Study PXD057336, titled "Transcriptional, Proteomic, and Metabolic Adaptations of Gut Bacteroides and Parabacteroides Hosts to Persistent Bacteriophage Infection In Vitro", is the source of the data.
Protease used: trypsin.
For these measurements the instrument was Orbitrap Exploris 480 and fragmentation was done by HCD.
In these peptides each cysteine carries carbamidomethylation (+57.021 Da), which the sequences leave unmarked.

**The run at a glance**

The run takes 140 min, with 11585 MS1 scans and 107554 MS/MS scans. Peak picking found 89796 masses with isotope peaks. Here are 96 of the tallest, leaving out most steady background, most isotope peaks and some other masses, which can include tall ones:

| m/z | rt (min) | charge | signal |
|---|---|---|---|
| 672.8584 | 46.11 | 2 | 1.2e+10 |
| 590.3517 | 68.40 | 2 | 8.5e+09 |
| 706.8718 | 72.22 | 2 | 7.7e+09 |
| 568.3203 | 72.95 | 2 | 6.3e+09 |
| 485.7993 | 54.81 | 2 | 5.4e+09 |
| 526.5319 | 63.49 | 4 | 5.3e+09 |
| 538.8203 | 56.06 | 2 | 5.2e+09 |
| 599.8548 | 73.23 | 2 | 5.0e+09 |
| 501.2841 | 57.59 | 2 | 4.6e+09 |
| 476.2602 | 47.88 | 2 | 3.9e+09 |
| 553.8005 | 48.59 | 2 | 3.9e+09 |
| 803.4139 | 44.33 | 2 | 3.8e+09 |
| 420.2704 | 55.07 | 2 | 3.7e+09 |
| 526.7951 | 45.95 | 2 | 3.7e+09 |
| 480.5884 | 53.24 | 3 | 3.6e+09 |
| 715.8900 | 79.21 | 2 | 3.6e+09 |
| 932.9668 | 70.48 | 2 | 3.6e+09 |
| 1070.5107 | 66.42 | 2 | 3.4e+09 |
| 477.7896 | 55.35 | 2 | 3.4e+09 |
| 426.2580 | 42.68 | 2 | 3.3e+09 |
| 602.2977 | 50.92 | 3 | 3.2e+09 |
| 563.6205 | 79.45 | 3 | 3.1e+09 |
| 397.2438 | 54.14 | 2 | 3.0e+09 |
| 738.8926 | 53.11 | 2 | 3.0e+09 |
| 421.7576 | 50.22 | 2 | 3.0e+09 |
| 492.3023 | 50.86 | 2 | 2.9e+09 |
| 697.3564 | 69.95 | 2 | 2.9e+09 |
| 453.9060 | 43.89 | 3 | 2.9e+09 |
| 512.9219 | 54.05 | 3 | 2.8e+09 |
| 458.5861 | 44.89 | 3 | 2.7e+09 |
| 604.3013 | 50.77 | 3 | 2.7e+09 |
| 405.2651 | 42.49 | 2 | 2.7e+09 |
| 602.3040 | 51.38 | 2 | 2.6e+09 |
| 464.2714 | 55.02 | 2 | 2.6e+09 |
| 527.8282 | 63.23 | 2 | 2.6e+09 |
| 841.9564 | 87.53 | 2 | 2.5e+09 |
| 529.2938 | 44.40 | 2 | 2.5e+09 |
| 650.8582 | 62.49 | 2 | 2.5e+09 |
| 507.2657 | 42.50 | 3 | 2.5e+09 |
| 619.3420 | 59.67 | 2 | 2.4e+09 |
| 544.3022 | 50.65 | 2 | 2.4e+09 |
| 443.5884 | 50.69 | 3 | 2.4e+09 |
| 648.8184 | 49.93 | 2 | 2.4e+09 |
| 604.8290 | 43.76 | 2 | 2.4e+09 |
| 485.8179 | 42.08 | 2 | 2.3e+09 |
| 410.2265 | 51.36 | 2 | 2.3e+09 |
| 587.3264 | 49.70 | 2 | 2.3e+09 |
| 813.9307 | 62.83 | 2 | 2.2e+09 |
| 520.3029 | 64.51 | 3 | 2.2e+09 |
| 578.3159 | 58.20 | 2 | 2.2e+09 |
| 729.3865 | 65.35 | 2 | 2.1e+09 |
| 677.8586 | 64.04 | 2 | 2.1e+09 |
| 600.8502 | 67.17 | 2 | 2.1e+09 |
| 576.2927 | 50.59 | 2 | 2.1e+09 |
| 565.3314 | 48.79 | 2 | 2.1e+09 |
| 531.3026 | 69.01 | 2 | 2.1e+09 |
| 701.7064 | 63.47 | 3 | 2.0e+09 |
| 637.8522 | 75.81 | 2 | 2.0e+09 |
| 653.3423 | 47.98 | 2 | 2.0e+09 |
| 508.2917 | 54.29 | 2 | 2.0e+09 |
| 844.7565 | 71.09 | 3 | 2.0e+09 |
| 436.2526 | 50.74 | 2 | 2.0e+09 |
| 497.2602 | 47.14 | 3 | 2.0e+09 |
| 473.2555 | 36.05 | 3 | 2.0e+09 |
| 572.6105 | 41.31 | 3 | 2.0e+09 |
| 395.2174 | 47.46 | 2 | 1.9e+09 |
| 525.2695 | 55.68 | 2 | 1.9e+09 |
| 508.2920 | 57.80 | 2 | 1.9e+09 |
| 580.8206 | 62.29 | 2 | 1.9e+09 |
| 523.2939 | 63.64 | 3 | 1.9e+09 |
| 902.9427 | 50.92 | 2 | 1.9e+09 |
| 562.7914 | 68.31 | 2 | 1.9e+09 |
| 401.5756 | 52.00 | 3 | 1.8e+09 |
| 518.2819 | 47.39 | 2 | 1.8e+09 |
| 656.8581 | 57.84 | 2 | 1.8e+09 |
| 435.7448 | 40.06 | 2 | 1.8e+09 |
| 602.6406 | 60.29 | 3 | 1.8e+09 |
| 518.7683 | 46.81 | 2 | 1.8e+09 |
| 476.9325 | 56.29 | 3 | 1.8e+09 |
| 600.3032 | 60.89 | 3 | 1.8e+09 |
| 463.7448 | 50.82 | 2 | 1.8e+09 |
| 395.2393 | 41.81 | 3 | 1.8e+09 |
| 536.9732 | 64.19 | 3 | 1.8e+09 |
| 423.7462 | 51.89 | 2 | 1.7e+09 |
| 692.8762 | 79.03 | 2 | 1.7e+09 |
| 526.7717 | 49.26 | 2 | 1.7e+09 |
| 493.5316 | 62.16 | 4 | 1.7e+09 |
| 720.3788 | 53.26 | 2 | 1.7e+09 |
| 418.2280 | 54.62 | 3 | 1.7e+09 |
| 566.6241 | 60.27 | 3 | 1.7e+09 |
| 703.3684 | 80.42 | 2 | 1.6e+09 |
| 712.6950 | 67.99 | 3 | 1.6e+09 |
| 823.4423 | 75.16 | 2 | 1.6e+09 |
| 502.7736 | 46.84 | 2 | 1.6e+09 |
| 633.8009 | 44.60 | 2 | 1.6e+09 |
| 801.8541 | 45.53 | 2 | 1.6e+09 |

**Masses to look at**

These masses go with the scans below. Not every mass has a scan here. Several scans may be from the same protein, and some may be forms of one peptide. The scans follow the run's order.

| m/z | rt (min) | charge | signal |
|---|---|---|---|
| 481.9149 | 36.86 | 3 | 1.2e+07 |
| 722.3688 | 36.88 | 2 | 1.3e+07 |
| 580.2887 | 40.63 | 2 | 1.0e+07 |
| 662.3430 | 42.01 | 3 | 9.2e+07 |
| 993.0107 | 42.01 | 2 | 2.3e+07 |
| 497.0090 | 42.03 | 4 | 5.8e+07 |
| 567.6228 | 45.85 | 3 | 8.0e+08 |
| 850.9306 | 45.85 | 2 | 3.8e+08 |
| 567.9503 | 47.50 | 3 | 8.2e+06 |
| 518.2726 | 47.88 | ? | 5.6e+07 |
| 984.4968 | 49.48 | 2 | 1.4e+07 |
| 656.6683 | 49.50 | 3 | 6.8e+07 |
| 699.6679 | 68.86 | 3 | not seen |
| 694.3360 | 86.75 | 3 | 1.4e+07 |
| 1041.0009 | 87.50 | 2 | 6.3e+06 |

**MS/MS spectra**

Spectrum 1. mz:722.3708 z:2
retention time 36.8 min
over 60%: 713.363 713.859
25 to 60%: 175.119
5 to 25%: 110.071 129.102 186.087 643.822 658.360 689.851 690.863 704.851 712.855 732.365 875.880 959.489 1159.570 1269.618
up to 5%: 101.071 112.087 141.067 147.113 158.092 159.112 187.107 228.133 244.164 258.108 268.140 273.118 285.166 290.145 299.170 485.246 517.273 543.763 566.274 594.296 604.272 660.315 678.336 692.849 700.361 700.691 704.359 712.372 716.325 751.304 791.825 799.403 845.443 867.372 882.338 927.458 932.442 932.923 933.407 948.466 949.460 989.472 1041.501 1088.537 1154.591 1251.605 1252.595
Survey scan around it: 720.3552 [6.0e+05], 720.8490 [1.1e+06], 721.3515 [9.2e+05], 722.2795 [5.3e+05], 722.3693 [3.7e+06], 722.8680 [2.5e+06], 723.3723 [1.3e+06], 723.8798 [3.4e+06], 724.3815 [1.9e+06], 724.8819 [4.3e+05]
Top hit: QRAENLSQNIDR
How sure: 0.99
Protein: CAP-Gly protein (DWX27_03685, A0AAQ0RU75, Bacteroides intestinalis)
Fragment assignments:
mz,ion
713.859,prec-NH3++
713.363,prec-H2O++
175.119,y1
1269.618,b11
1159.570,y10
959.489,y8
732.365,y6
485.246,b4
268.140,b2-NH3
285.166,b2
927.458,b8
1041.501,b9
712.372,b6
228.133,int. NL
1088.537,y9
845.443,y7
1252.595,b11-NH3
517.273,y4
1251.605,b11-H2O
112.087,Imm-R-NH3
158.092,y1-NH3
273.118,y2-NH3
1154.591,b10
101.071,a1
290.145,y2
799.403,b7

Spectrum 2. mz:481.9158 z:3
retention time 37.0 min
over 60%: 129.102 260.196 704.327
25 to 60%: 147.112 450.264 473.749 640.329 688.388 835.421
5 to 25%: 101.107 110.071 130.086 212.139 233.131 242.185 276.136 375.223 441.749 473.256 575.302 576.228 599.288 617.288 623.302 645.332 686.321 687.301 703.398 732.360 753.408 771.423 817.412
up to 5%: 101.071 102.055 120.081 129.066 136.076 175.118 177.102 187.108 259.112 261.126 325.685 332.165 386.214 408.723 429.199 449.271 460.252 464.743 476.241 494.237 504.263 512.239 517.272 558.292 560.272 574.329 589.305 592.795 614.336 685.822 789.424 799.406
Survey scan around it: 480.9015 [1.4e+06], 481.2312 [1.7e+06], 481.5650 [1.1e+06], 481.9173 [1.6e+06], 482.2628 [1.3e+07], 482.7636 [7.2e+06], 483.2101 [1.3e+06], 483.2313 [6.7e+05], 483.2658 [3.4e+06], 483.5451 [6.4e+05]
The same neutral mass as scan 1, in a different charge state and at about the same time. The peaks in common include that scan's b7, y1, y4 and y6.
Top hit: QRAENLSQNIDR
How sure: 0.90
Protein: CAP-Gly protein (DWX27_03685, A0AAQ0RU75, Bacteroides intestinalis)
Fragment assignments:
mz,ion
599.288,b5
732.360,y6
645.332,y5
101.071,a1
175.118,y1
517.272,y4
476.241,prec-NH3+++
102.055,Imm-E
799.406,b7
Another precursor seems to contribute: KM(+15.99)LAEDLK/2 at m/z 482.26, with y1 147.112, y2 260.196, b2 276.136, y3 375.223, y4 504.263, y5 575.302, y6 688.388, b6 704.327, b7 817.412, y7 835.421

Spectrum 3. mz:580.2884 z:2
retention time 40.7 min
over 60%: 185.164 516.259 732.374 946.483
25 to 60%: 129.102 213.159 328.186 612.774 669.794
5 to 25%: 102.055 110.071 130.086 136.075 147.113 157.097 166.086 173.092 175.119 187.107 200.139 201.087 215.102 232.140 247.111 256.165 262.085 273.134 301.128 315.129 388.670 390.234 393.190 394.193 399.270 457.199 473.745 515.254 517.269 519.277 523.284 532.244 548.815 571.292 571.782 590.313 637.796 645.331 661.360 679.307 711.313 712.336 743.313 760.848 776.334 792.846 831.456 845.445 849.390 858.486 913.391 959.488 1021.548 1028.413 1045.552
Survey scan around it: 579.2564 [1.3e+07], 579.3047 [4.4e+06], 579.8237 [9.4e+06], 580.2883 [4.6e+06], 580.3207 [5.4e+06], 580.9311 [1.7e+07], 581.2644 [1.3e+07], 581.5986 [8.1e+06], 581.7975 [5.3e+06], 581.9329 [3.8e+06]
Relative to scan 2, the neutral mass is about 284.16 Da lighter. The peaks in common include that scan's y1, y4 and y5. Shifted by that mass: that scan's b5 to 315.129 (b3 here).
Top hit: AENLSQNIDR
How sure: 0.99
Protein: CAP-Gly protein (DWX27_03685, A0AAQ0RU75, Bacteroides intestinalis)
Fragment assignments:
mz,ion
959.488,y8
315.129,b3
201.087,b2
173.092,a2
845.445,y7
175.119,y1
645.331,y5
517.269,y4
102.055,Imm-E
Another precursor seems to contribute: LVDVAAAEKDK/2 at m/z 579.82, with y1 147.113, b2 213.159, b3 328.186, y3 390.234, y4 519.277, y5 590.313, y8 831.456, y9 946.483, y10 1045.552

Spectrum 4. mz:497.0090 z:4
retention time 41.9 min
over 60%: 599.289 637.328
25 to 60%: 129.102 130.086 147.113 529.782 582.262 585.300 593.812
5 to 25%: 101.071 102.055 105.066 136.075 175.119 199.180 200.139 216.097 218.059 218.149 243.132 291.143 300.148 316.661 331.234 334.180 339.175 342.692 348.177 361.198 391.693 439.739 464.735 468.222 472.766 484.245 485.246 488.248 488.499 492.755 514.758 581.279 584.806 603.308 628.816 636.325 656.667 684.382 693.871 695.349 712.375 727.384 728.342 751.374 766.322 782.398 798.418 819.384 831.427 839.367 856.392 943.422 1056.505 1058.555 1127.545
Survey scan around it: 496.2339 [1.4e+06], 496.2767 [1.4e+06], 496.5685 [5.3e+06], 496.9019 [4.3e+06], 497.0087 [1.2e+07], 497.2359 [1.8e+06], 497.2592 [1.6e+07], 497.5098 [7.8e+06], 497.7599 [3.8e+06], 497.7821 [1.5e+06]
Compared with scan 1, the neutral mass is about 541.28 Da heavier. Recurring here: that scan's b4 and b6. Shifted by that mass: that scan's y2 to 831.427 (y7 here), y4 to 1058.555 (y9 here).
Top hit: QRAENLSQNIDRNDLAK
How sure: 0.99
Protein: CAP-Gly protein (DWX27_03685, A0AAQ0RU75, Bacteroides intestinalis)
Fragment assignments:
mz,ion
637.328,y11++
599.289,b5
129.102,y1-H2O
147.113,y1
593.812,y10++
585.300,y10-NH3++
529.782,y9++
130.086,y1-NH3
582.262,b5-NH3
218.149,y2
485.246,b4
101.071,a1
712.375,b6
331.234,y3
216.097,int. SQ
300.148,b5++
693.871,y12++
584.806,y10-H2O++
200.139,y2-H2O
468.222,b4-NH3
1058.555,y9
819.384,b14-NH3++
628.816,y11-NH3++
472.766,y8++
684.382,a6
102.055,Imm-E
391.693,b7-NH3++
348.177,b6-NH3++
831.427,y7
492.755,prec-NH3++++
581.279,b5-H2O
291.143,b5-H2O++
695.349,b6-NH3
339.175,b3-NH3

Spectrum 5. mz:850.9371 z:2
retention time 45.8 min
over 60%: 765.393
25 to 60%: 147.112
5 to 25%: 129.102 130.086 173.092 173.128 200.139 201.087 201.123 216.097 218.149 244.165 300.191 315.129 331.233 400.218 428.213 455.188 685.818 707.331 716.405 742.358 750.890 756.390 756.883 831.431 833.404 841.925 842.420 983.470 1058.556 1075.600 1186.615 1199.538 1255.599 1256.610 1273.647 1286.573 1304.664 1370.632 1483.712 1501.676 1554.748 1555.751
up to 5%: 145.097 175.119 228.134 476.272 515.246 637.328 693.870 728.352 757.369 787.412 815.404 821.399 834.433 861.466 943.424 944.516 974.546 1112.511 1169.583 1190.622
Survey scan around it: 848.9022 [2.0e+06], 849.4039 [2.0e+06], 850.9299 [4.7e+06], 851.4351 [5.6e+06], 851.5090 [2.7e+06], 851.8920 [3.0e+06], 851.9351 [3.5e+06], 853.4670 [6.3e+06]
Compared with scan 4, the neutral mass is about 284.15 Da lighter. Recurring here: that scan's y1, y2, y3, y7, y9, y11++ and y12++.
Top hit: AENLSQNIDRNDLAK
How sure: 0.90
Protein: CAP-Gly protein (DWX27_03685, A0AAQ0RU75, Bacteroides intestinalis)
Fragment assignments:
mz,ion
147.112,y1
315.129,b3
842.420,prec-NH3++
129.102,y1-H2O
218.149,y2
1273.647,y11
1370.632,b12
331.233,y3
750.890,y13++
716.405,y6
1483.712,b13
1555.751,b14 M+1
1554.748,b14
130.086,y1-NH3
201.087,b2
1058.556,y9
685.818,b12++
200.139,y2-H2O
173.092,a2
1186.615,y10
841.925,prec-H2O++
831.431,y7
216.097,int. SQ
201.123,y2-NH3
1256.610,y11-NH3
1255.599,b11
428.213,b4
400.218,a4
742.358,b13++
693.870,y12++
944.516,y8
637.328,y11++
1169.583,y10-NH3
228.134,int. NL
515.246,b5
815.404,y14++
Another precursor seems to contribute: VTSQSSEDTYQSLEK/2 at m/z 851.39, with y4 476.272, y8 983.470, y9 1112.511, y10 1199.538, y11 1286.573

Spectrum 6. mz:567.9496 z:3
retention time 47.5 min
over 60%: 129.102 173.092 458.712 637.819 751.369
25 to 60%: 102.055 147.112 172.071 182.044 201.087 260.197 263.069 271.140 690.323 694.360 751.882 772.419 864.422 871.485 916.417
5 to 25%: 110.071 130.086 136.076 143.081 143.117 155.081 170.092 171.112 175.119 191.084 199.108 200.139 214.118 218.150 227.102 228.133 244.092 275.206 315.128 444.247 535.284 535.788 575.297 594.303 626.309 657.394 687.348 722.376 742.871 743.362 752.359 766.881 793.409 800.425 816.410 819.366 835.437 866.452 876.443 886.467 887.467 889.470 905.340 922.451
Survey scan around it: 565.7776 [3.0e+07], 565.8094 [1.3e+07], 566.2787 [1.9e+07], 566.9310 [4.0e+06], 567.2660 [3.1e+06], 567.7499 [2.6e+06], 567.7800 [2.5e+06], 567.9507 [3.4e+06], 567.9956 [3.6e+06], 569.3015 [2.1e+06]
Top hit: AENLSQNIDRN(+0.98)DLAK
How sure: 0.40
Alternatives: AENLSQN(+0.98)IDRNDLAK (0.35); AENLSQ(+0.98)NIDRNDLAK (0.10)
Protein: CAP-Gly protein (DWX27_03685, A0AAQ0RU75, Bacteroides intestinalis)
Fragment assignments for the first candidate:
mz,ion
129.102,y1-H2O
637.819,y11++
173.092,a2
147.112,y1
201.087,b2
694.360,y12++
102.055,Imm-E
200.139,y2-H2O
130.086,y1-NH3
315.128,b3
218.150,y2
742.871,y13-NH3++
594.303,y10++

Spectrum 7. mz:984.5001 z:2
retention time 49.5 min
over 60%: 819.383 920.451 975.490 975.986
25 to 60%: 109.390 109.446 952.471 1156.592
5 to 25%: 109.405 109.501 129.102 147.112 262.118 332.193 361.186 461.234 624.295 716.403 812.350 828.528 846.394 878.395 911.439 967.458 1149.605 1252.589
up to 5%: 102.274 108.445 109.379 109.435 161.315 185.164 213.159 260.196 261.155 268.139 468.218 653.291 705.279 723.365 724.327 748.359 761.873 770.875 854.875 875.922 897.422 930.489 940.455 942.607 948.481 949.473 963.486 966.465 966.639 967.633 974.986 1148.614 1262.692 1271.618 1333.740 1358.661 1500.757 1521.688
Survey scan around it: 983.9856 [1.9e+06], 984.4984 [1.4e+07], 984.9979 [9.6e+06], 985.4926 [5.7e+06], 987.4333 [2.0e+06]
Against scan 5, this peptide measures about 267.13 Da heavier. The peaks in common include that scan's y1 and y6. Moved by the same mass, divided by the ion's charge: that scan's b2 to 468.218 (b4 here), b12++ to 819.383 (b14++ here), b13++ to 875.922 (b15++ here).
Top hit: (-17.03)-QRAENLSQNIDRNDLAK
How sure: 0.90
Protein: CAP-Gly protein (DWX27_03685, A0AAQ0RU75, Bacteroides intestinalis)
Fragment assignments:
mz,ion
975.986,prec-NH3++
819.383,b14++
975.490,prec-H2O++
716.403,y6
1252.589,b11
911.439,b16++
129.102,y1-H2O
147.112,y1
875.922,b15++
468.218,b4
268.139,b2
761.873,b13++
1500.757,y13

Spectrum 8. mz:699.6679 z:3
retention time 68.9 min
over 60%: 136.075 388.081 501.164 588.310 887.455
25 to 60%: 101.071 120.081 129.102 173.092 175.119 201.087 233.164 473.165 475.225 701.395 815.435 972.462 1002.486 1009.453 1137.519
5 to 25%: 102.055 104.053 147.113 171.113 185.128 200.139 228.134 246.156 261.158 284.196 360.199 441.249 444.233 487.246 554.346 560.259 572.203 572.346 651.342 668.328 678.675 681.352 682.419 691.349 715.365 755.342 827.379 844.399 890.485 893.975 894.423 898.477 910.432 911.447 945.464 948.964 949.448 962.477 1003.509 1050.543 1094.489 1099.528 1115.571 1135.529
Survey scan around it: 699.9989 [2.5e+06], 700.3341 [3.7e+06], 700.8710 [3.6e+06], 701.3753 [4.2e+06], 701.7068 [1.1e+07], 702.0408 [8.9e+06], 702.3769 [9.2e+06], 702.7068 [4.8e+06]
Top hit: AEADKTVEQYM(+15.99)NLIDNAR
How sure: 0.99
Protein: CAP-Gly protein (DWX27_03685, A0AAQ0RU75, Bacteroides intestinalis)
Fragment assignments:
mz,ion
588.310,y5
136.075,Imm-Y
815.435,y7
201.087,b2
173.092,a2
475.225,y4
101.071,Imm-Q
972.462,b9
175.119,y1
701.395,y6
360.199,y3
102.055,Imm-E
962.477,y8
844.399,b8
715.365,b7
1135.529,b10
755.342,b13++
827.379,b8-NH3
104.053,Imm-M
246.156,y2
898.477,y8-CH4SO
948.964,y16++

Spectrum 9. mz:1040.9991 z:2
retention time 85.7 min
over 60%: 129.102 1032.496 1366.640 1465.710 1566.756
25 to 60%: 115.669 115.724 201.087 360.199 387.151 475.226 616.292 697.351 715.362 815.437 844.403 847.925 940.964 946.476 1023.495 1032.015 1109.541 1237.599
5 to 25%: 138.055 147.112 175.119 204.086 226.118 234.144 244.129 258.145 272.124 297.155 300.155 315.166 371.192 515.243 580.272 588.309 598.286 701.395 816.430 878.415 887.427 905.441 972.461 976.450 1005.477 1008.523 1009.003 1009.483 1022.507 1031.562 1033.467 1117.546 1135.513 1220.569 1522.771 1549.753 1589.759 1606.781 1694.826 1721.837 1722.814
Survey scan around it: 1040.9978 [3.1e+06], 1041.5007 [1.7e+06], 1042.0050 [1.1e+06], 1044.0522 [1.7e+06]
Against scan 8, this peptide measures about 16.00 Da lighter. Shared peaks include that scan's b8, b9, y1, y3, y4, y5, y6 and y7. Moved by the same mass, divided by the ion's charge: that scan's y8 to 946.476, y16++ to 940.964.
Top hit: AEADKTVEQYMNLIDNAR
How sure: 0.99
Protein: CAP-Gly protein (DWX27_03685, A0AAQ0RU75, Bacteroides intestinalis)
Fragment assignments:
mz,ion
1366.640,y11
1032.496,prec-NH3++
1566.756,y13
1465.710,y12
1237.599,y10
1109.541,y9
360.199,y3
616.292,b6
946.476,y8
847.925,y14++
715.362,b7
475.226,y4
940.964,y16++
201.087,b2
844.403,b8
697.351,b7-H2O
387.151,b4
815.437,y7
515.243,b5
588.309,y5
244.129,a3
905.441,y15++
175.119,y1
972.461,b9
701.395,y6
598.286,b6-H2O
1589.759,b14-NH3
315.166,int. ADK
1606.781,b14
1005.477,y17++
272.124,b3
1220.569,y10-NH3

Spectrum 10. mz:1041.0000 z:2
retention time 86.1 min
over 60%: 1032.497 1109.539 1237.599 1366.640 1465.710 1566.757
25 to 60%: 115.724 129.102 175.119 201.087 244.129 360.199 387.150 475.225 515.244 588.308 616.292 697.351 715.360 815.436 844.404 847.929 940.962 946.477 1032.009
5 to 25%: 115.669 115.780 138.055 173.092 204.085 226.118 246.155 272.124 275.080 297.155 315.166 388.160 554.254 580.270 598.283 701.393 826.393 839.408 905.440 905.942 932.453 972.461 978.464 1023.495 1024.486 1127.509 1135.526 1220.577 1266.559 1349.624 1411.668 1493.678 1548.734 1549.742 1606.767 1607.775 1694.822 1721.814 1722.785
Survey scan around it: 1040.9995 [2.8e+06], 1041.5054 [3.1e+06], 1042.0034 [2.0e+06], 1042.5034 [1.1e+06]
Same precursor as scan 9 and at about the same time. The peaks in common include scan 9's y9, y10, y11, y12, y13, y14++, y15++ and y16++.
Top hit: AEADKTVEQYMNLIDNAR
How sure: 0.99
Protein: CAP-Gly protein (DWX27_03685, A0AAQ0RU75, Bacteroides intestinalis)
Fragment assignments:
mz,ion
1366.640,y11
1566.757,y13
1465.710,y12
1237.599,y10
1109.539,y9
360.199,y3
616.292,b6
946.477,y8
475.225,y4
847.929,y14++
815.436,y7
844.404,b8
715.360,b7
201.087,b2
940.962,y16++
387.150,b4
697.351,b7-H2O
515.244,b5
588.308,y5
244.129,a3
175.119,y1
905.942,y15++ M+1
972.461,b9
701.393,y6
905.440,y15++
598.283,b6-H2O
315.166,int. ADK
1135.526,b10
1721.814,b15
173.092,a2
272.124,b3
246.155,y2
1220.577,y10-NH3
1549.742,y13-NH3
1548.734,y13-H2O
1349.624,y11-NH3
1607.775,b14 M+1
1266.559,b11
826.393,b8-H2O
1606.767,b14
839.408,y14-NH3++
932.453,y16-NH3++

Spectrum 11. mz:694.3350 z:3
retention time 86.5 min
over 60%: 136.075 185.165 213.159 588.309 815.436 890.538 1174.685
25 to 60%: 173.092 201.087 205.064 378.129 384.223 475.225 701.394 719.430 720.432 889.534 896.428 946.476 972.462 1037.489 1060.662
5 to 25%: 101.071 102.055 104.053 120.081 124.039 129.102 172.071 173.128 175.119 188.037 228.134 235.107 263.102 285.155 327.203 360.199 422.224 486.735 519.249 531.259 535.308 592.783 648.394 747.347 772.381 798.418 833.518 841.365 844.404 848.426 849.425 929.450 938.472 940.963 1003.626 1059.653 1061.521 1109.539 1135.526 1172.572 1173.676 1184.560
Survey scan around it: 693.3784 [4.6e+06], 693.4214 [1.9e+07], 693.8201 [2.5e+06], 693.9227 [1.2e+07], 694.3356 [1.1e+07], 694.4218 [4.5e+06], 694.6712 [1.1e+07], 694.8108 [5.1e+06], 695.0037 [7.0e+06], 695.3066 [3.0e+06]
The same neutral mass as scan 9, at another charge. Recurring here: that scan's y3, y4, y5, y6, y7, y8, y9 and y16++.
Top hit: AEADKTVEQYMNLIDNAR
How sure: 0.99
Protein: CAP-Gly protein (DWX27_03685, A0AAQ0RU75, Bacteroides intestinalis)
Fragment assignments:
mz,ion
815.436,y7
588.309,y5
136.075,Imm-Y
475.225,y4
946.476,y8
972.462,b9
701.394,y6
201.087,b2
173.092,a2
104.053,Imm-M
1135.526,b10
360.199,y3
844.404,b8
1109.539,y9
101.071,Imm-Q
102.055,Imm-E
486.735,b9++
175.119,y1
747.347,b13++
929.450,y8-NH3
940.963,y16++
Another precursor seems to contribute: VINGLGIAIISTSK/2 at m/z 693.42, with b2 213.159, b3 327.203, b4 384.223, y4 422.224, y5 535.308, y6 648.394, y7 719.430, y9 889.534, y12 1173.676

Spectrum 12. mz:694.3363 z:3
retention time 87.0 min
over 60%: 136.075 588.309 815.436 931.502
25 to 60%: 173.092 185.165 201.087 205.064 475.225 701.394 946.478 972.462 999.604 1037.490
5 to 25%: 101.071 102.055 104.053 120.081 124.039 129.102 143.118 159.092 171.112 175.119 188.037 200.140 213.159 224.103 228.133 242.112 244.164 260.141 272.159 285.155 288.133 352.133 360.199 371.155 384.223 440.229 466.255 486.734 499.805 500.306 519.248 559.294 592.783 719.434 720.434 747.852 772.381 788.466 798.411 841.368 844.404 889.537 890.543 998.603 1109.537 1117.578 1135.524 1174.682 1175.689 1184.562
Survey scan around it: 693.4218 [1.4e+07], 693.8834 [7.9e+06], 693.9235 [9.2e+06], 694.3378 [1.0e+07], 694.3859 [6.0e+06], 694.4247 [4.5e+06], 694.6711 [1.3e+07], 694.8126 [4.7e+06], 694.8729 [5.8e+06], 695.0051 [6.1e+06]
Same neutral mass as scan 10, at another charge. Shared peaks include that scan's y1, y3, y4, y5, y6, y7, y8 and y9.
Top hit: AEADKTVEQYMNLIDNAR
How sure: 0.99
Protein: CAP-Gly protein (DWX27_03685, A0AAQ0RU75, Bacteroides intestinalis)
Fragment assignments:
mz,ion
815.436,y7
588.309,y5
136.075,Imm-Y
475.225,y4
946.478,y8
972.462,b9
201.087,b2
701.394,y6
173.092,a2
104.053,Imm-M
360.199,y3
1135.524,b10
844.404,b8
1109.537,y9
102.055,Imm-E
101.071,Imm-Q
798.411,y7-NH3
486.734,b9++
175.119,y1
Another precursor seems to contribute: GM(+15.99)FPVFCVCAGK/2 at m/z 694.81, with b2 205.064, b3 352.133, y7 841.368, y9 1037.490, y10 1184.562

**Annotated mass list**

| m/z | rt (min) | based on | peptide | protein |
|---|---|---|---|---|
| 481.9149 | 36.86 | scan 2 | QRAENLSQNIDR | CAP-Gly protein (A0AAQ0RU75) |
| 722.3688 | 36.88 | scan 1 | QRAENLSQNIDR | CAP-Gly protein (A0AAQ0RU75) |
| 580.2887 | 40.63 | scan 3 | AENLSQNIDR | CAP-Gly protein (A0AAQ0RU75) |
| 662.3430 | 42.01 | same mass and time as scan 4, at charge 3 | QRAENLSQNIDRNDLAK | CAP-Gly protein (A0AAQ0RU75) |
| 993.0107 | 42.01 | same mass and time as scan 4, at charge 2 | QRAENLSQNIDRNDLAK | CAP-Gly protein (A0AAQ0RU75) |
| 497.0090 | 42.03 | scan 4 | QRAENLSQNIDRNDLAK | CAP-Gly protein (A0AAQ0RU75) |
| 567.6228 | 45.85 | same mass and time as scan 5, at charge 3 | AENLSQNIDRNDLAK | CAP-Gly protein (A0AAQ0RU75) |
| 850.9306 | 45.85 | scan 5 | AENLSQNIDRNDLAK | CAP-Gly protein (A0AAQ0RU75) |
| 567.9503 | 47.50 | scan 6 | AENLSQNIDRN(+0.98)DLAK (site uncertain) | CAP-Gly protein (A0AAQ0RU75) |
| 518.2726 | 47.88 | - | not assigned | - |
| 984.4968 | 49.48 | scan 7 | (-17.03)-QRAENLSQNIDRNDLAK | CAP-Gly protein (A0AAQ0RU75) |
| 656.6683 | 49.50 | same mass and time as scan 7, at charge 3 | (-17.03)-QRAENLSQNIDRNDLAK | CAP-Gly protein (A0AAQ0RU75) |
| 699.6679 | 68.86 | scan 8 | AEADKTVEQYM(+15.99)NLIDNAR | CAP-Gly protein (A0AAQ0RU75) |
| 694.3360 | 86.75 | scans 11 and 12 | AEADKTVEQYMNLIDNAR | CAP-Gly protein (A0AAQ0RU75) |
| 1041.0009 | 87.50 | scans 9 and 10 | AEADKTVEQYMNLIDNAR | CAP-Gly protein (A0AAQ0RU75) |

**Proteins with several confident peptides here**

- Scans 1, 2, 3, 4, 5, 6, 7, 8, 9, 10, 11 and 12: 5 peptides of CAP-Gly protein (DWX27_03685, A0AAQ0RU75, Bacteroides intestinalis). These scans cover residues 226-242 and 253-270 of its 344 residues.